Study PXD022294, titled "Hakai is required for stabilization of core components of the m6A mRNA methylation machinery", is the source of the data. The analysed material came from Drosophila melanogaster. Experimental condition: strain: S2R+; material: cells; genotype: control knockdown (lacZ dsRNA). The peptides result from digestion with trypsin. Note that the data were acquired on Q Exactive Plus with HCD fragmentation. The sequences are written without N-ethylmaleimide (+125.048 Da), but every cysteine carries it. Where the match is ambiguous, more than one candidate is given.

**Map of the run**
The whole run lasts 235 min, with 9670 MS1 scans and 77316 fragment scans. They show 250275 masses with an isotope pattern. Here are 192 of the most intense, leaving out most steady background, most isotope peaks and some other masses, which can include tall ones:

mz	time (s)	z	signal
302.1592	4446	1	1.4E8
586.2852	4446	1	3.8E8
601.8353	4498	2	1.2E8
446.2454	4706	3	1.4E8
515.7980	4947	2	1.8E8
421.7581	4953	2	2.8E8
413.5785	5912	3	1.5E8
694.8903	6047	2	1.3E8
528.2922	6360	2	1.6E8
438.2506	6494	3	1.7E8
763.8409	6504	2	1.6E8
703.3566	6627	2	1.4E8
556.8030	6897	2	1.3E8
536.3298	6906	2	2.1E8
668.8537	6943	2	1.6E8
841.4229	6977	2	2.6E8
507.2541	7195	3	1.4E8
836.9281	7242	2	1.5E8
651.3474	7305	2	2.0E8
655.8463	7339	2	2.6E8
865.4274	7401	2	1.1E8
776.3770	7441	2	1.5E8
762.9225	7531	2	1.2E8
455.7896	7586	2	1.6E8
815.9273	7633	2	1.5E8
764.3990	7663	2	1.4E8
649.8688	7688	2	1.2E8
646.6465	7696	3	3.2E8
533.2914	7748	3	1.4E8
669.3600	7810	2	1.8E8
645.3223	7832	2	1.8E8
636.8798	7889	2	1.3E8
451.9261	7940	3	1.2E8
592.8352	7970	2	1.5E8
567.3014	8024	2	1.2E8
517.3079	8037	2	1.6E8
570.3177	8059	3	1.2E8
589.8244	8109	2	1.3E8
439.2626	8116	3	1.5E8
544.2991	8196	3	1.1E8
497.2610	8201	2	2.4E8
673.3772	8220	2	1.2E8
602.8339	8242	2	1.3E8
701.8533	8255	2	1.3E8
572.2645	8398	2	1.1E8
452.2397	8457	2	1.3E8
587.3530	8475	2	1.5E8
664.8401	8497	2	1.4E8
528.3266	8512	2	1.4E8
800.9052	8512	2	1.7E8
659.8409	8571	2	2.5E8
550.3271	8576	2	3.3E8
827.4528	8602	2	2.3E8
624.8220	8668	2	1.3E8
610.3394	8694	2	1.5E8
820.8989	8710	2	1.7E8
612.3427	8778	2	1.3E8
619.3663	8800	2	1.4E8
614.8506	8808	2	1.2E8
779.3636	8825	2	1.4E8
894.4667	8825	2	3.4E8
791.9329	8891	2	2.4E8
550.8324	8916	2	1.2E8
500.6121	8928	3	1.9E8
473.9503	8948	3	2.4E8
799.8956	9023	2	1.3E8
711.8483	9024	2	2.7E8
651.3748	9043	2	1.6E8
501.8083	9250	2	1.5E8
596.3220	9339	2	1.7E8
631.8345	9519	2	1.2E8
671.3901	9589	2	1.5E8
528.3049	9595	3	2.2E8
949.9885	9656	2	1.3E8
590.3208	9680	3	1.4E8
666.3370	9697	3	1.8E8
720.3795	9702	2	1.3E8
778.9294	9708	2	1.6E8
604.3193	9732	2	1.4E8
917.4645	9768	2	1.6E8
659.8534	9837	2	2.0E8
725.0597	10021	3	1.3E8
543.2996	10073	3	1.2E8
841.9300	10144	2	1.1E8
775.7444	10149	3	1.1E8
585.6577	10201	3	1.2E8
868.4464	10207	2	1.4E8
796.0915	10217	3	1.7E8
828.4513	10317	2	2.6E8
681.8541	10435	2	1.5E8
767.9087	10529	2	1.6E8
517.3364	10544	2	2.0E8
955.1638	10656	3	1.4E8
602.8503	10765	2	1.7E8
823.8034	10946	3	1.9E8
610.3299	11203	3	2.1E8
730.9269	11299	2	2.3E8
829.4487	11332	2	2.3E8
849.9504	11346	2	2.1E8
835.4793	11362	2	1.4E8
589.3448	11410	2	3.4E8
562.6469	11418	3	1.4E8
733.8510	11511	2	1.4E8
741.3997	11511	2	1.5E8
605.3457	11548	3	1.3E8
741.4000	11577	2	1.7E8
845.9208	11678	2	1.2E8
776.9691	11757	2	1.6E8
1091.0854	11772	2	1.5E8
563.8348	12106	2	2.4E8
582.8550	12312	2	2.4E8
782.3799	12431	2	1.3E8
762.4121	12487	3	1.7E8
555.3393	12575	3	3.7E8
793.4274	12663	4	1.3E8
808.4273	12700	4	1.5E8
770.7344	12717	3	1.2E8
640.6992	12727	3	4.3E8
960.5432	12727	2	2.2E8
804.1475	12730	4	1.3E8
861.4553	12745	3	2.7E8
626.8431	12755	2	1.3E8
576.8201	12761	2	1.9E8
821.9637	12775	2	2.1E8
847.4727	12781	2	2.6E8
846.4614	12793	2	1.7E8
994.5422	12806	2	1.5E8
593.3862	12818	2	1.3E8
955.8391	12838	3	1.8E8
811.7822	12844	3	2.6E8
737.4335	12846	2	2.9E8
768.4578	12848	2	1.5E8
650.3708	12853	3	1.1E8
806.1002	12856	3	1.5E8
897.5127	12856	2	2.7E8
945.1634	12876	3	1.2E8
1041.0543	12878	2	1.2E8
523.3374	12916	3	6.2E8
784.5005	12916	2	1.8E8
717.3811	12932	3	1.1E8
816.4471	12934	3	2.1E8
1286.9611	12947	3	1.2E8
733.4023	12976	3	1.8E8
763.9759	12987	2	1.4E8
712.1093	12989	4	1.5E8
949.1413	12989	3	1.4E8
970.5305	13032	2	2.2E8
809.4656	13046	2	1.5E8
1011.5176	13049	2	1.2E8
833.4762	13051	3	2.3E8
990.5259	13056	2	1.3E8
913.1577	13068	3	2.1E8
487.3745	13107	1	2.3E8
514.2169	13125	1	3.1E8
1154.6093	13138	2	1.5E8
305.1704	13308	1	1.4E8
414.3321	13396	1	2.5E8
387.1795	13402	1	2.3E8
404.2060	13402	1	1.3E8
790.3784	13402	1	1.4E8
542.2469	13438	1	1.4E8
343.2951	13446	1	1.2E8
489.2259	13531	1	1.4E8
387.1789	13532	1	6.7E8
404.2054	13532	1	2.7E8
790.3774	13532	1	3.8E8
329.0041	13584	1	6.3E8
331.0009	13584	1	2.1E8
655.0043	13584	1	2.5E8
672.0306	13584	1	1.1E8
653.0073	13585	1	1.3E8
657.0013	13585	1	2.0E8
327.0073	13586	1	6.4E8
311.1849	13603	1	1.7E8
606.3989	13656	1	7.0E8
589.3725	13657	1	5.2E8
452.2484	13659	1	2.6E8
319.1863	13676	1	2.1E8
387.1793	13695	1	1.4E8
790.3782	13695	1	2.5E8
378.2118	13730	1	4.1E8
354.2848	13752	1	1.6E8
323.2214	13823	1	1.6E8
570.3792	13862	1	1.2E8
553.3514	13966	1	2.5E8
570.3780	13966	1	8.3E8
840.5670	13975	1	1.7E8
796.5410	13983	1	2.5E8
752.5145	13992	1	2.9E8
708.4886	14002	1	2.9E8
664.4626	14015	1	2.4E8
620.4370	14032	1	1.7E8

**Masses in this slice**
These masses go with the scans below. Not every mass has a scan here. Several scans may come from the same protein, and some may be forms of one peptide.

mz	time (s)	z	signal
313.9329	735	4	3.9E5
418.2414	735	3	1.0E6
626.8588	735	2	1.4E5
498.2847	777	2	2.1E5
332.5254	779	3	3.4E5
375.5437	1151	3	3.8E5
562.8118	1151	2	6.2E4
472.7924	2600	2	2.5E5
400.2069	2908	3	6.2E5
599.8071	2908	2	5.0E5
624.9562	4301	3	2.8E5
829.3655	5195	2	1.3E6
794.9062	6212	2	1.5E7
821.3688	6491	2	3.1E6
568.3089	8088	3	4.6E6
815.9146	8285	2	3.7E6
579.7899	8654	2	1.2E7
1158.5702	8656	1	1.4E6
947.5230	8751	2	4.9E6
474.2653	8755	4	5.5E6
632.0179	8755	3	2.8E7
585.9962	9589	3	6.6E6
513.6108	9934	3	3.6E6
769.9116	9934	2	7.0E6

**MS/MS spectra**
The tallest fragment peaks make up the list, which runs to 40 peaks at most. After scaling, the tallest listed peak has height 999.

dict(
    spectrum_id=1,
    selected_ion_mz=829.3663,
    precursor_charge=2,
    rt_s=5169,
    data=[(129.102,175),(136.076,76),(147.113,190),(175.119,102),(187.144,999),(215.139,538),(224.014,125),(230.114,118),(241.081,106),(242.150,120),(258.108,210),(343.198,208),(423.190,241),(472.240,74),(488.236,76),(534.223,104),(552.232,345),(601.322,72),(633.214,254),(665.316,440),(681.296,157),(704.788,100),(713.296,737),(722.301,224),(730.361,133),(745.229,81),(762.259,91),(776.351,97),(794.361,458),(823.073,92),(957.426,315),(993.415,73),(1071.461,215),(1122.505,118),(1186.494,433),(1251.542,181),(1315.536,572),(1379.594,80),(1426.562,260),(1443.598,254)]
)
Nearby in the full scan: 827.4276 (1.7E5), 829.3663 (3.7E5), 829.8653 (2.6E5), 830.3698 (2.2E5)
Annotated peaks: 147.113 = y_1 +K, 423.190 = y_3 +M[+15.9949]E, 552.232 = y_4 +E, 665.316 = y_5 +L, 794.361 = y_6 +E, 957.426 = y_7 +Y, 1071.461 = y_8 +N, 1186.494 = y_9 +D, 1315.536 = y_10 +E, 1443.598 = y_11 +Q, 722.301 = y_11^2, 215.139 = b_2 +TL, 343.198 = b_3 +Q, 472.240 = b_4 +E, 993.415 = b_8, 129.102 = y_1-H2O, 488.236 = y_4-CH4SO, 534.223 = y_4-H2O, 601.322 = y_5-CH4SO, 730.361 = y_6-CH4SO, 776.351 = y_6-H2O, 1251.542 = y_10-CH4SO, 1379.594 = y_11-CH4SO, 1426.562 = y_11-NH3, 713.296 = y_11-H2O^2, 187.144 = a_2, 230.114 = int(QE-CO), 242.150 = int(LQ), 258.108 = int(QE), 136.076 = immonium Y
Ranking:
#1 TLQEDNYELEM[+15.9949]EK: near certain
Source protein: Transport and Golgi organization protein 1 (Tango1, Q9VMA7)

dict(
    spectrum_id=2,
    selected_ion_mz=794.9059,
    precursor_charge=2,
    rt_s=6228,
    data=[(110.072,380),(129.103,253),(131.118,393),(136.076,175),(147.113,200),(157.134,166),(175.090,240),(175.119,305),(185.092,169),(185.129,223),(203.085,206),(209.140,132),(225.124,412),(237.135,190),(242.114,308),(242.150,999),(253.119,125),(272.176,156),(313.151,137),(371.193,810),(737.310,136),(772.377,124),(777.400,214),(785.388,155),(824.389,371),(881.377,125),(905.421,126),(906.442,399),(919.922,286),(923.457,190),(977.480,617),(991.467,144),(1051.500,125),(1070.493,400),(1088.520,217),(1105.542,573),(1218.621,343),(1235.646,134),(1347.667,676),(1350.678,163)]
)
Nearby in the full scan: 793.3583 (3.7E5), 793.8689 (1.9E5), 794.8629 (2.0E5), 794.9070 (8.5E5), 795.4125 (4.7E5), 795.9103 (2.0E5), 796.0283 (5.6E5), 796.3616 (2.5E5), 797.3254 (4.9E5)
Annotated peaks: 147.113 = y_1 +K, 777.400 = y_7, 906.442 = y_8 +E, 977.480 = y_9 +A, 1105.542 = y_10 +Q, 1218.621 = y_11 +I, 1347.667 = y_12 +E, 242.150 = b_2 +LQ, 371.193 = b_3 +E, 129.103 = y_1-H2O, 1088.520 = y_10-NH3, 225.124 = b_2-NH3, 157.134 = int(LA-CO), 185.129 = int(LA)
Ranking:
#1 LQEIQAETESELAK: near certain
Source protein: Transport and Golgi organization protein 1 (Tango1, Q9VMA7)

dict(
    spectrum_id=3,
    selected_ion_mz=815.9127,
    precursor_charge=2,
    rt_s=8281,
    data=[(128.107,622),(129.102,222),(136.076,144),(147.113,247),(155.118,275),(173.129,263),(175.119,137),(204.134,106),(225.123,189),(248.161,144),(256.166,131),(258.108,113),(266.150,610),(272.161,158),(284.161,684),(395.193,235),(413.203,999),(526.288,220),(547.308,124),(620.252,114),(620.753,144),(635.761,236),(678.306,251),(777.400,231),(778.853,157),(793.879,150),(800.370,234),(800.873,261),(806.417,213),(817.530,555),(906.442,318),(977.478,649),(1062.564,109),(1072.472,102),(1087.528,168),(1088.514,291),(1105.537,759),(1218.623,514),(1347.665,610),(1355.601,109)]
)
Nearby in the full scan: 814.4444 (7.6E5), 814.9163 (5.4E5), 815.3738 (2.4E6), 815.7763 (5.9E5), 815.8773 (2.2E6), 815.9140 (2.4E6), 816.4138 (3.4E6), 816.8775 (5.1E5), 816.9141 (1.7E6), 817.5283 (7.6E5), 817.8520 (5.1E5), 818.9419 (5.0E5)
Against scan 2, the neutral mass is about 42.01 Da heavier. The peaks in common include scan 2's y_1, y_7, y_8, y_9, y_10, y_11 and y_12. Shifted by that mass: that scan's b_2 to 284.161, b_3 to 413.203.
Annotated peaks: 147.113 = y_1 +K, 547.308 = y_5, 777.400 = y_7 +TE, 906.442 = y_8 +E, 977.478 = y_9 +A, 1105.537 = y_10 +Q, 1218.623 = y_11 +I, 1347.665 = y_12 +E, 284.161 = b_2 +[+42.0106]-LQ, 413.203 = b_3 +E, 526.288 = b_4 +I, 129.102 = y_1-H2O, 1087.528 = y_10-H2O, 1088.514 = y_10-NH3, 266.150 = b_2-H2O, 395.193 = b_3-H2O, 128.107 = a_1, 256.166 = a_2, 258.108 = int(QE)
Ranking:
#1 [+42.0106]-LQEIQAETESELAK: likely
Source protein: Transport and Golgi organization protein 1 (Tango1, Q9VMA7), if the peptide is right

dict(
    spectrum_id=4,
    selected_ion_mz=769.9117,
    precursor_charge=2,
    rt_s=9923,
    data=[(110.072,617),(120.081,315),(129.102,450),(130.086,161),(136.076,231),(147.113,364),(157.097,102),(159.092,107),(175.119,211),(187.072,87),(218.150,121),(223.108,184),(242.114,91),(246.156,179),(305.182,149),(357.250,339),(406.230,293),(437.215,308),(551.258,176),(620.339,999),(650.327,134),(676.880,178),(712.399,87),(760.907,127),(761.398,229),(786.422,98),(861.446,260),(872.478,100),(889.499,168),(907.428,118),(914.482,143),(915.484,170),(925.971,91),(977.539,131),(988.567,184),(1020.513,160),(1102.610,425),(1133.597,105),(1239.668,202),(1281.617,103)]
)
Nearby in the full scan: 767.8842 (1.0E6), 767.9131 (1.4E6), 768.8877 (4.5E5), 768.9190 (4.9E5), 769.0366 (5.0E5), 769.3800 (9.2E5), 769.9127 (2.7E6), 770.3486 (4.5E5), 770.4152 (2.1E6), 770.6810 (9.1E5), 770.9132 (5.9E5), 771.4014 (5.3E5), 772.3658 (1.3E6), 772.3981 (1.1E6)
Annotated peaks: 147.113 = y_1 +K, 218.150 = y_2 +A, 305.182 = y_3 +S, 406.230 = y_4 +T, 889.499 = y_8, 988.567 = y_9 +V, 1102.610 = y_10 +N, 1239.668 = y_11 +H, 620.339 = y_11^2, 676.880 = y_12^2 +I, 712.399 = y_13^2 +A, 187.072 = b_2 +DA, 437.215 = b_4 +IH, 551.258 = b_5 +N, 650.327 = b_6 +V, 907.428 = b_8 +QE, 1020.513 = b_9 +L, 1133.597 = b_10 +I, 129.102 = y_1-H2O, 130.086 = y_1-NH3, 872.478 = y_8-NH3, 760.907 = precursor-H2O^2, 761.398 = precursor-NH3^2, 110.072 = immonium H
Ranking:
#1 DAIHNVQELITSAK: near certain
Source protein: Transport and Golgi organization protein 1 (Tango1, Q9VMA7)

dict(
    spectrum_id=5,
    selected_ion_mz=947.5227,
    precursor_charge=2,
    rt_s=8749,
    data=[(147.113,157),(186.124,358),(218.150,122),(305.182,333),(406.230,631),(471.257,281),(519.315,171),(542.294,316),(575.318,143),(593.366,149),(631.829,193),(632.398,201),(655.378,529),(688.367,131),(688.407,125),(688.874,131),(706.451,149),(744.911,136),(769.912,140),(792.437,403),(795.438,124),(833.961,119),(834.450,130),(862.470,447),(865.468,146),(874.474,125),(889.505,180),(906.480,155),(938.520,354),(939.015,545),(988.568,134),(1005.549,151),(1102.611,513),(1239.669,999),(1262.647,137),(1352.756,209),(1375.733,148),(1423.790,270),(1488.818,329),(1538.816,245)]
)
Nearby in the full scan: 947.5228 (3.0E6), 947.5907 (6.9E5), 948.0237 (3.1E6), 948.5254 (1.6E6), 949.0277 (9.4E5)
Relative to scan 4, this peptide measures about 355.22 Da heavier. Recurring here: that scan's y_1, y_2, y_3, y_4, y_8, y_9, y_10 and y_11. Shifted by that mass: that scan's b_2 to 542.294 (b_6 here), b_4 to 792.437 (b_8 here), b_5 to 906.480 (b_9 here), b_6 to 1005.549 (b_10 here), b_8 to 1262.647 (b_12 here).
Annotated peaks: 147.113 = y_1 +K, 218.150 = y_2 +A, 305.182 = y_3 +S, 406.230 = y_4 +T, 519.315 = y_5 +I, 632.398 = y_6 +L, 889.505 = y_8 +QE, 988.568 = y_9 +V, 1102.611 = y_10 +N, 1239.669 = y_11 +H, 1352.756 = y_12 +I, 1423.790 = y_13 +A, 1538.816 = y_14 +D, 769.912 = y_14^2, 833.961 = y_15^2 +K, 862.470 = y_16^2 +G, 471.257 = b_5, 542.294 = b_6 +A, 655.378 = b_7 +I, 792.437 = b_8 +H, 906.480 = b_9 +N, 1005.549 = b_10 +V, 1262.647 = b_12 +QE, 631.829 = b_12^2, 1375.733 = b_13 +L, 688.367 = b_13^2, 1488.818 = b_14 +I, 744.911 = b_14^2, 795.438 = b_15^2 +T, 874.474 = b_17^2 +SA, 865.468 = b_17-H2O^2, 938.520 = precursor-H2O^2, 939.015 = precursor-NH3^2, 186.124 = int(GK), 688.874 = b_13^2+i
Ranking:
#1 AVGKDAIHNVQELITSAK: near certain
Source protein: Transport and Golgi organization protein 1 (Tango1, Q9VMA7)

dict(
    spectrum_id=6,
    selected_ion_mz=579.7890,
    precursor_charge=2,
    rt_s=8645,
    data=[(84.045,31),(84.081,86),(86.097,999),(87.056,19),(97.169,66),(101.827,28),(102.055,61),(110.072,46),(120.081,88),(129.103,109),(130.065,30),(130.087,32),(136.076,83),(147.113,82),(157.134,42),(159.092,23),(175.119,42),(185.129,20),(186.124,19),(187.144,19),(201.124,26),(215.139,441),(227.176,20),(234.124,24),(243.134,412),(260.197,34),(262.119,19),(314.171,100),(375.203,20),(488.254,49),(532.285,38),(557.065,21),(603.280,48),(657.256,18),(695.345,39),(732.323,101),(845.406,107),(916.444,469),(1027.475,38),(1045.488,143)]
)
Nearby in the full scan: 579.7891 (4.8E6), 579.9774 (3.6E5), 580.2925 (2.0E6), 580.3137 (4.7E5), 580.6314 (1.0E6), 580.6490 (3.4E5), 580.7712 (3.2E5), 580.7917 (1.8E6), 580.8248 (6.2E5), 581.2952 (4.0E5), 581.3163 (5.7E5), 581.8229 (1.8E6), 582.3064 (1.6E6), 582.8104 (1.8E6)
Annotated peaks: 147.113 = y_1 +K, 260.197 = y_2 +L, 488.254 = y_3 +C, 603.280 = y_4 +D, 732.323 = y_5 +E, 845.406 = y_6 +L, 916.444 = y_7 +A, 1045.488 = y_8 +E, 243.134 = b_2 +IE, 314.171 = b_3 +A, 129.103 = y_1-H2O, 130.087 = y_1-NH3, 1027.475 = y_8-H2O, 215.139 = a_2, 157.134 = int(AL-CO), 185.129 = int(AL), 84.045 = immonium E-H2O, 84.081 = immonium K-NH3, 86.097 = immonium L/I, 102.055 = immonium E
Ranking:
#1 IEALEDCLK: near certain
Source protein: Transport and Golgi organization protein 1 (Tango1, Q9VMA7)

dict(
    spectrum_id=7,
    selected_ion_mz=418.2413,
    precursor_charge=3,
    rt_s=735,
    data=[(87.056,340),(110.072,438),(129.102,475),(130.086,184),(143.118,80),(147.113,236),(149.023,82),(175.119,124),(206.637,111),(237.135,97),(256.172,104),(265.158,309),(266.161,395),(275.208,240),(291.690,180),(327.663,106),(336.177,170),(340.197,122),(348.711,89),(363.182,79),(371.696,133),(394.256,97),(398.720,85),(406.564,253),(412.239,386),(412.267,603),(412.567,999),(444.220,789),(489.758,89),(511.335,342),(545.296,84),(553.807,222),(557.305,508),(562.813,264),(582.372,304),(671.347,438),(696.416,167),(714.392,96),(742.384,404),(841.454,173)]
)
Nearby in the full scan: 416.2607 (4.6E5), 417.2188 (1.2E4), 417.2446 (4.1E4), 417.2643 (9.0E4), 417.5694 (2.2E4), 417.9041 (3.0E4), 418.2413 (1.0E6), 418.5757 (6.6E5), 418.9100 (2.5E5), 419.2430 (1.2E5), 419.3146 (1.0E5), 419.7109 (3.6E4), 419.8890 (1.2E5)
Annotated peaks: 147.113 = y_1 +K, 275.208 = y_2 +K, 412.267 = y_3 +H, 206.637 = y_3^2, 511.335 = y_4 +V, 256.172 = y_4^2, 582.372 = y_5 +A, 291.690 = y_5^2, 696.416 = y_6 +N, 348.711 = y_6^2, 444.220 = b_4, 557.305 = b_5 +L, 671.347 = b_6 +N, 336.177 = b_6^2, 742.384 = b_7 +A, 371.696 = b_7^2, 841.454 = b_8 +V, 489.758 = b_9^2 +H, 553.807 = b_10^2 +K, 129.102 = y_1-H2O, 130.086 = y_1-NH3, 394.256 = y_3-H2O, 340.197 = y_6-NH3^2, 327.663 = b_6-NH3^2, 363.182 = b_7-NH3^2, 545.296 = b_10-NH3^2, 714.392 = a_7, 412.239 = precursor-H2O^3, 412.567 = precursor-NH3^3, 237.135 = int(VH), 266.161 = int(HK), 87.056 = immonium N, 110.072 = immonium H
Ranking:
#1 TRGELNAVHKK: near certain
Source protein: Transport and Golgi organization protein 1 (Tango1, Q9VMA7)

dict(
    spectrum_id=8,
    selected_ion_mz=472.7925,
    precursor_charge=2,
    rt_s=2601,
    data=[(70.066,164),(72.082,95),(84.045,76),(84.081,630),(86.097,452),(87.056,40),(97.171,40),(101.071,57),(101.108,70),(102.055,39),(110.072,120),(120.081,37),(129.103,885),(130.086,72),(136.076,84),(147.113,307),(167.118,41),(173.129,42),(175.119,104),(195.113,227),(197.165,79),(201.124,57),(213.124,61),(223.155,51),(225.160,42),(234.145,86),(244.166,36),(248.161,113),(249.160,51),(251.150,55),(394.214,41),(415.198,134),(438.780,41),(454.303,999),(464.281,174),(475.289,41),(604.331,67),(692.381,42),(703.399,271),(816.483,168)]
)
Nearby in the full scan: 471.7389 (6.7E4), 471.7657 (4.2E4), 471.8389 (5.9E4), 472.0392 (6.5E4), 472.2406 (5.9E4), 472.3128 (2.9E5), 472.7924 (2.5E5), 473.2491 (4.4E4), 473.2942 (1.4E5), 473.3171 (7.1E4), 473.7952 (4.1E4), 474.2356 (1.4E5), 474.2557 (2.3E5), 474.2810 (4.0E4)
Annotated peaks: 147.113 = y_1 +K, 234.145 = y_2 +S, 475.289 = y_4 +LQ, 604.331 = y_5 +E, 703.399 = y_6 +V, 816.483 = y_7 +L, 129.103 = y_1-H2O, 130.086 = y_1-NH3, 225.160 = b_2-NH3, 101.108 = a_1, 464.281 = precursor-NH3^2, 72.082 = immonium V, 84.045 = immonium E-H2O, 84.081 = immonium K-NH3, 86.097 = immonium L/I, 101.071 = immonium Q, 102.055 = immonium E
Ranking:
#1 KLVELQSK: near certain
Source protein: Transport and Golgi organization protein 1 (Tango1, Q9VMA7)

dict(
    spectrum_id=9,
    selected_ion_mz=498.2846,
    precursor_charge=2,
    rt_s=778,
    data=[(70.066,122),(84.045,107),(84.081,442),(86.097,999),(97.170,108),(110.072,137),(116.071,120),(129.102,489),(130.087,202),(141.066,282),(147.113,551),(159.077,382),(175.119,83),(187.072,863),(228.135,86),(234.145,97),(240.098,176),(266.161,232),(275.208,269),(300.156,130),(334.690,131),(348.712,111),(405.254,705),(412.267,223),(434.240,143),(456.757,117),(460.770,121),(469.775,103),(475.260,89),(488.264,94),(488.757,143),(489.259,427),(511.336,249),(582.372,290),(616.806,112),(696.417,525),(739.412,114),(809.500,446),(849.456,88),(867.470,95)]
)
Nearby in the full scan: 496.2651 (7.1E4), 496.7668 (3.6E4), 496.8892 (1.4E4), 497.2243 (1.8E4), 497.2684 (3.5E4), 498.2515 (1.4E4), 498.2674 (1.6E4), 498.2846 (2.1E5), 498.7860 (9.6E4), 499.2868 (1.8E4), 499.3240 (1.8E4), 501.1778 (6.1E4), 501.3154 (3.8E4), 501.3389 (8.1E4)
Against scan 7, this peptide measures about 257.15 Da lighter. Shared peaks include scan 7's y_1, y_2, y_3, y_4, y_5, y_6 and y_6^2. Shifted by that mass: that scan's b_4 to 187.072 (b_2 here), b_5 to 300.156 (b_3 here).
Annotated peaks: 147.113 = y_1 +K, 275.208 = y_2 +K, 412.267 = y_3 +H, 511.336 = y_4 +V, 582.372 = y_5 +A, 696.417 = y_6 +N, 348.712 = y_6^2, 809.500 = y_7 +L, 405.254 = y_7^2, 469.775 = y_8^2 +E, 187.072 = b_2 +GE, 300.156 = b_3 +L, 849.456 = b_8, 129.102 = y_1-H2O, 130.087 = y_1-NH3, 460.770 = y_8-H2O^2, 159.077 = a_2, 228.135 = int(LN), 266.161 = int(HK), 84.045 = immonium E-H2O, 84.081 = immonium K-NH3, 86.097 = immonium L/I, 110.072 = immonium H
Ranking:
#1 GELNAVHKK: near certain
Source protein: Transport and Golgi organization protein 1 (Tango1, Q9VMA7)

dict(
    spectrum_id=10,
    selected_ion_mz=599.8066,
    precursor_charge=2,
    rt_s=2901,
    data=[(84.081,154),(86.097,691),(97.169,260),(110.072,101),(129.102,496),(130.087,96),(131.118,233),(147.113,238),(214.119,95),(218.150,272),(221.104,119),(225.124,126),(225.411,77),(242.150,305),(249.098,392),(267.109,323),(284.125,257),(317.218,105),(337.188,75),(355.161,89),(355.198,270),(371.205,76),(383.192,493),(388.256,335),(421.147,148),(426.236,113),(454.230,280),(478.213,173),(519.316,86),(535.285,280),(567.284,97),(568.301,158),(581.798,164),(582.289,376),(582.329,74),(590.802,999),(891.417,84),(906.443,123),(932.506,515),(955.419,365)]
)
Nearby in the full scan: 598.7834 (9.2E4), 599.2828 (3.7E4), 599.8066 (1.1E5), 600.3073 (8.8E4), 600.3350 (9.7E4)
Annotated peaks: 147.113 = y_1 +K, 218.150 = y_2 +A, 519.316 = y_5 +TSL, 932.506 = y_9, 535.285 = y_10^2 +H, 267.109 = b_2 +EH, 129.102 = y_1-H2O, 130.087 = y_1-NH3, 249.098 = b_2-H2O, 421.147 = b_4-H2O, 590.802 = precursor-H2O^2, 242.150 = int(LQ), 84.081 = immonium K-NH3, 86.097 = immonium L/I, 110.072 = immonium H
Ranking:
#1 EHGDLQTSLAK: near certain
Source protein: Transport and Golgi organization protein 1 (Tango1, Q9VMA7)

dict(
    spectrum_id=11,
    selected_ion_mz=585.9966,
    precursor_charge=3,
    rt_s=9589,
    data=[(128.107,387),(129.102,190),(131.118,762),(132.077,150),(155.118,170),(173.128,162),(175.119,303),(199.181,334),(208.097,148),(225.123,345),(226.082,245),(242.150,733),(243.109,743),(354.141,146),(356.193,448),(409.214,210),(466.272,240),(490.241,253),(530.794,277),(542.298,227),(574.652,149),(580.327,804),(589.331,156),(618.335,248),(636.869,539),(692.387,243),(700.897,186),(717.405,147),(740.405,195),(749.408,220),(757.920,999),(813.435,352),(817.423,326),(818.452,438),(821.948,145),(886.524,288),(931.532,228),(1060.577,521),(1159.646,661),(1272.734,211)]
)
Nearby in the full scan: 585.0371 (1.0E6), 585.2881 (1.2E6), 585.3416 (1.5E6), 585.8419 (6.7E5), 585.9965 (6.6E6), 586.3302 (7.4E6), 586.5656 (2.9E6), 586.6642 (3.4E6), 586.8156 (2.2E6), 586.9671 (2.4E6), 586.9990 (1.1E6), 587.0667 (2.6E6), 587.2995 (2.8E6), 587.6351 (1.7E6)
Annotated peaks: 175.119 = y_1 +R, 490.241 = y_3 +WE, 618.335 = y_4 +K, 717.405 = y_5 +V, 818.452 = y_6 +T, 931.532 = y_7 +L, 466.272 = y_7^2, 1060.577 = y_8 +E, 530.794 = y_8^2, 1159.646 = y_9 +V, 580.327 = y_9^2, 1272.734 = y_10 +I, 636.869 = y_10^2, 700.897 = y_11^2 +Q, 757.920 = y_12^2 +N, 821.948 = y_13^2 +Q, 242.150 = b_2 +LQ, 356.193 = b_3 +N, 692.387 = y_11-NH3^2, 749.408 = y_12-NH3^2, 813.435 = y_13-NH3^2, 225.123 = b_2-NH3, 243.109 = int(QN)
Ranking:
#1 LQNQIVELTVKWER: near certain
Source protein: Transport and Golgi organization protein 1 (Tango1, Q9VMA7)

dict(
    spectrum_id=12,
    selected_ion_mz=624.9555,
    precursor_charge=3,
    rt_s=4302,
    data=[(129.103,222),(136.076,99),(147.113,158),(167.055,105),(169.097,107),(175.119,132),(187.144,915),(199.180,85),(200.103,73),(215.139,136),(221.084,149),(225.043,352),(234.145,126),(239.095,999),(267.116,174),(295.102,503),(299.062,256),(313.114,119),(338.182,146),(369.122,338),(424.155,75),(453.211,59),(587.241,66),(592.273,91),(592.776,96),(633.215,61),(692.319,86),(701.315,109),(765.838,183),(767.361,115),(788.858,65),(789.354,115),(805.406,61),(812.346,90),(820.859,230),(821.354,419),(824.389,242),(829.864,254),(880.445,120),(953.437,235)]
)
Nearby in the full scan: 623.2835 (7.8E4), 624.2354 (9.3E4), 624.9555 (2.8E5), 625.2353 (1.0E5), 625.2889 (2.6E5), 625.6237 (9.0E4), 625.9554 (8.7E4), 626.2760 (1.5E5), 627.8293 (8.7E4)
Relative to scan 1, the neutral mass is about 215.13 Da heavier. Recurring here: scan 1's b_2 and y_1. Shifted by that mass, divided by the ion's charge: scan 1's y_4 to 767.361 (y_6 here), y_5 to 880.445 (y_7 here), y_11^2 to 829.864 (y_13^2 here).
Annotated peaks: 147.113 = y_1 +K, 234.145 = y_2 +S, 767.361 = y_6, 880.445 = y_7 +L, 765.838 = y_12^2, 829.864 = y_13^2 +Q, 215.139 = b_2 +TL, 701.315 = b_6, 129.103 = y_1-H2O, 820.859 = y_13-H2O^2, 821.354 = y_13-NH3^2, 187.144 = a_2, 136.076 = immonium Y
Ranking:
#1 TLQEDNYELEM[+15.9949]EKSK: near certain
Source protein: Transport and Golgi organization protein 1 (Tango1, Q9VMA7)
Probable second peptide in the scan: M[+15.9949]FEGNTVDYR (2+, m/z 624.27): 175.119 = y_1, 338.182 = y_2, 424.155 = b_3, 453.211 = y_3, 824.389 = y_7, 953.437 = y_8

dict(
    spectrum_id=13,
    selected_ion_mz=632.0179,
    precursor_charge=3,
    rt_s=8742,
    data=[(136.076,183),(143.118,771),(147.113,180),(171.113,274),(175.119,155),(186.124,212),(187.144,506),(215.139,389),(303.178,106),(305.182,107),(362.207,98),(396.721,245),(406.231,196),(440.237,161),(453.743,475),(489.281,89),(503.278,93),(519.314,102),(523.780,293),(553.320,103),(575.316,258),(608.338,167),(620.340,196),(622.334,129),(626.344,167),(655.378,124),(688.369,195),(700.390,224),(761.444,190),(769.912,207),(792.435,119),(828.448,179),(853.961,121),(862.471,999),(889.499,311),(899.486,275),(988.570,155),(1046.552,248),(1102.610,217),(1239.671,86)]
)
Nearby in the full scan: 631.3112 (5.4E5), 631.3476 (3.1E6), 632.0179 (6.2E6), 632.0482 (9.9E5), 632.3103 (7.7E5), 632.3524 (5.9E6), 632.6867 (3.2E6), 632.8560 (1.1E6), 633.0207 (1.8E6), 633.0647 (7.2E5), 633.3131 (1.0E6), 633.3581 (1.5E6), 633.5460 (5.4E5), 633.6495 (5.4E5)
Same neutral mass as scan 5, in a different charge state and at about the same time. The peaks in common include scan 5's y_4, y_5, y_8, y_9, y_10, y_11, y_14^2 and y_16^2.
Annotated peaks: 147.113 = y_1 +K, 305.182 = y_3 +SA, 406.231 = y_4 +T, 519.314 = y_5 +I, 761.444 = y_7 +EL, 889.499 = y_8 +Q, 988.570 = y_9 +V, 1102.610 = y_10 +N, 1239.671 = y_11 +H, 620.340 = y_11^2, 769.912 = y_14^2 +DAI, 862.471 = y_16^2 +GK, 575.316 = y_16^3, 608.338 = y_17^3 +V, 171.113 = b_2 +AV, 655.378 = b_7, 792.435 = b_8 +H, 396.721 = b_8^2, 453.743 = b_9^2 +N, 503.278 = b_10^2 +V, 688.369 = b_13^2 +QEL, 853.961 = y_16-NH3^2, 143.118 = a_2, 626.344 = precursor-NH3^3, 186.124 = int(GK)
Ranking:
#1 AVGKDAIHNVQELITSAK: near certain
Source protein: Transport and Golgi organization protein 1 (Tango1, Q9VMA7)
Probable second peptide in the scan: TLFAQFLHQR (2+, m/z 630.85): 175.119 = y_1, 215.139 = b_2, 303.178 = y_2, 362.207 = b_3, 440.237 = y_3, 553.320 = y_4, 700.390 = y_5, 828.448 = y_6, 899.486 = y_7, 1046.552 = y_8

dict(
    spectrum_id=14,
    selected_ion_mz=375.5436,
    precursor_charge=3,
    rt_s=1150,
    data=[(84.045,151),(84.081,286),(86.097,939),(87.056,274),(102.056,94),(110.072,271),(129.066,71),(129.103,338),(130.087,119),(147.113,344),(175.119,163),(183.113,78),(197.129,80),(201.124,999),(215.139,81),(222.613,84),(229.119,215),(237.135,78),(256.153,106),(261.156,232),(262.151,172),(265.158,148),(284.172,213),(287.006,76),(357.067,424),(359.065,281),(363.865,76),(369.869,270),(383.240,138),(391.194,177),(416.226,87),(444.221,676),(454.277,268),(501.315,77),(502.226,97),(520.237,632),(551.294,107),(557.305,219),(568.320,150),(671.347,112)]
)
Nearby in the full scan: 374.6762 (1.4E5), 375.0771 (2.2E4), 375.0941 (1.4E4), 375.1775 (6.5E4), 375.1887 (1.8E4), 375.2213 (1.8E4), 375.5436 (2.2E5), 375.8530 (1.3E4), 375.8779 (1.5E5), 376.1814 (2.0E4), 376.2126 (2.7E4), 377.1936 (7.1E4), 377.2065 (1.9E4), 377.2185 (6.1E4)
Against scan 7, this peptide measures about 128.09 Da lighter. Shared peaks include that scan's b_4, b_5, b_6 and y_1. Moved by the same mass: scan 7's y_3 to 284.172 (y_2 here), y_4 to 383.240 (y_3 here), y_5 to 454.277 (y_4 here), y_6 to 568.320 (y_5 here).
Annotated peaks: 147.113 = y_1 +K, 284.172 = y_2 +H, 383.240 = y_3 +V, 454.277 = y_4 +A, 568.320 = y_5 +N, 444.221 = b_4, 222.613 = b_4^2, 557.305 = b_5 +L, 671.347 = b_6 +N, 129.103 = y_1-H2O, 130.087 = y_1-NH3, 551.294 = y_5-NH3, 416.226 = a_4, 369.869 = precursor-NH3^3, 237.135 = int(VH), 84.045 = immonium E-H2O, 84.081 = immonium K-NH3, 86.097 = immonium L/I, 87.056 = immonium N, 102.056 = immonium E, 110.072 = immonium H
Ranking:
#1 TRGELNAVHK: near certain
Source protein: Transport and Golgi organization protein 1 (Tango1, Q9VMA7)

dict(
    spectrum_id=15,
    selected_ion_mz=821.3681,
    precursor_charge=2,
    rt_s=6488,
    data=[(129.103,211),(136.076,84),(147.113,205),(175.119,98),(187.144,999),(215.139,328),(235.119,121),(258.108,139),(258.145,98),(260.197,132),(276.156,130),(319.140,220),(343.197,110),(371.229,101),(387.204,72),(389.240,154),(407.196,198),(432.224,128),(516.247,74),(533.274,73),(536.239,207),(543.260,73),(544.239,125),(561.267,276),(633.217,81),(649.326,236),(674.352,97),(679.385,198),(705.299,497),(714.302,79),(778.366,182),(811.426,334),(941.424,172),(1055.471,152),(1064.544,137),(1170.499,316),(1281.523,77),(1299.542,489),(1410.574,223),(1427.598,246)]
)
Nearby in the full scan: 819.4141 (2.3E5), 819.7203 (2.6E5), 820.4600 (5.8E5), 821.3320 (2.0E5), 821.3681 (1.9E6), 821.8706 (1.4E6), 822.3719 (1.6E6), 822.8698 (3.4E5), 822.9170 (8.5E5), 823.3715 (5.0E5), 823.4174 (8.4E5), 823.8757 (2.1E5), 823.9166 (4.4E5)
Against scan 1, the neutral mass is about 16.00 Da lighter. The peaks in common include that scan's b_2, b_3 and y_1. Shifted by that mass: that scan's y_3 to 407.196, y_4 to 536.239, y_5 to 649.326, y_6 to 778.366, y_7 to 941.424.
Annotated peaks: 147.113 = y_1 +K, 276.156 = y_2 +E, 407.196 = y_3 +M, 536.239 = y_4 +E, 649.326 = y_5 +L, 778.366 = y_6 +E, 941.424 = y_7 +Y, 1055.471 = y_8 +N, 1170.499 = y_9 +D, 1299.542 = y_10 +E, 1427.598 = y_11 +Q, 714.302 = y_11^2, 215.139 = b_2 +TL, 343.197 = b_3 +Q, 129.103 = y_1-H2O, 258.145 = y_2-H2O, 1281.523 = y_10-H2O, 1410.574 = y_11-NH3, 705.299 = y_11-H2O^2, 187.144 = a_2, 258.108 = int(QE), 136.076 = immonium Y
Ranking:
#1 TLQEDNYELEMEK: near certain
Source protein: Transport and Golgi organization protein 1 (Tango1, Q9VMA7)

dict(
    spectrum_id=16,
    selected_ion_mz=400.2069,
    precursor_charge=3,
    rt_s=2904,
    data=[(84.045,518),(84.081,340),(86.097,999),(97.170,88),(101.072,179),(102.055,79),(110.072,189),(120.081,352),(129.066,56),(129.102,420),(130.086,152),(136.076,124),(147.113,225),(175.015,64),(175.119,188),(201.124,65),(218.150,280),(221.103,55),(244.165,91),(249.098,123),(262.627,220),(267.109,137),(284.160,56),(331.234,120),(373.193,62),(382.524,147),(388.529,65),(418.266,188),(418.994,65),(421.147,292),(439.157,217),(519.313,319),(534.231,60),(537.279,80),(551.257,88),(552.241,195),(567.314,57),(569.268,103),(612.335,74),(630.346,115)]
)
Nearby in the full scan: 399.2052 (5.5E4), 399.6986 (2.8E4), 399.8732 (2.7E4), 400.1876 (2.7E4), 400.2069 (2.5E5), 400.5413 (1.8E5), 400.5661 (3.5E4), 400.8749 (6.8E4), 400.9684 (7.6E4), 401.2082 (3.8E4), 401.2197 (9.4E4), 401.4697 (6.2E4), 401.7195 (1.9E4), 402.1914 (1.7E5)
The same neutral mass as scan 10, in a different charge state and at about the same time. Shared peaks include scan 10's b_2, y_1, y_2 and y_5.
Annotated peaks: 147.113 = y_1 +K, 218.150 = y_2 +A, 331.234 = y_3 +L, 418.266 = y_4 +S, 519.313 = y_5 +T, 267.109 = b_2 +EH, 439.157 = b_4 +GD, 552.241 = b_5 +L, 129.102 = y_1-H2O, 130.086 = y_1-NH3, 201.124 = y_2-NH3, 630.346 = y_6-NH3, 249.098 = b_2-H2O, 421.147 = b_4-H2O, 534.231 = b_5-H2O, 102.055 = a_1, 84.045 = immonium E-H2O, 84.081 = immonium K-NH3, 86.097 = immonium L/I, 101.072 = immonium Q, 110.072 = immonium H
Ranking:
#1 EHGDLQTSLAK: near certain
Source protein: Transport and Golgi organization protein 1 (Tango1, Q9VMA7)

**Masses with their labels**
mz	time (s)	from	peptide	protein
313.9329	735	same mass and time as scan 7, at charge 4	TRGELNAVHKK	Tango1
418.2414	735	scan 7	TRGELNAVHKK	Tango1
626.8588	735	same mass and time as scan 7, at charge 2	TRGELNAVHKK	Tango1
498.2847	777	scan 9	GELNAVHKK	Tango1
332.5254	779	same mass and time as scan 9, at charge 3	GELNAVHKK	Tango1
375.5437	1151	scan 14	TRGELNAVHK	Tango1
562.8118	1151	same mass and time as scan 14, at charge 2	TRGELNAVHK	Tango1
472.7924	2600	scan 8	KLVELQSK	Tango1
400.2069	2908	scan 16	EHGDLQTSLAK	Tango1
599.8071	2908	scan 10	EHGDLQTSLAK	Tango1
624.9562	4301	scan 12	TLQEDNYELEM[+15.9949]EKSK	Tango1
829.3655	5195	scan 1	TLQEDNYELEM[+15.9949]EK	Tango1
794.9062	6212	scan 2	LQEIQAETESELAK	Tango1
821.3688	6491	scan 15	TLQEDNYELEMEK	Tango1
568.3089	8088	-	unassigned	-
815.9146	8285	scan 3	[+42.0106]-LQEIQAETESELAK (uncertain)	Tango1, if the peptide is right
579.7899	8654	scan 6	IEALEDCLK	Tango1
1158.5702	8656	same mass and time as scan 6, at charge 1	IEALEDCLK	Tango1
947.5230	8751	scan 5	AVGKDAIHNVQELITSAK	Tango1
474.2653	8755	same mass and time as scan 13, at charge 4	AVGKDAIHNVQELITSAK	Tango1
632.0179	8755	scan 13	AVGKDAIHNVQELITSAK	Tango1
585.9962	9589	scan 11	LQNQIVELTVKWER	Tango1
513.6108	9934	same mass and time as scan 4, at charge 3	DAIHNVQELITSAK	Tango1
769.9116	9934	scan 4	DAIHNVQELITSAK	Tango1

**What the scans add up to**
- Scans 1, 2, 4, 5, 6, 7, 8, 9, 10, 11, 12, 13, 14, 15 and 16: 12 peptides of Transport and Golgi organization protein 1 (Tango1, Q9VMA7). These scans cover residues 979-993, 998-1011 and 1023-1092 of its 1430 residues. Scan 3 may belong here too.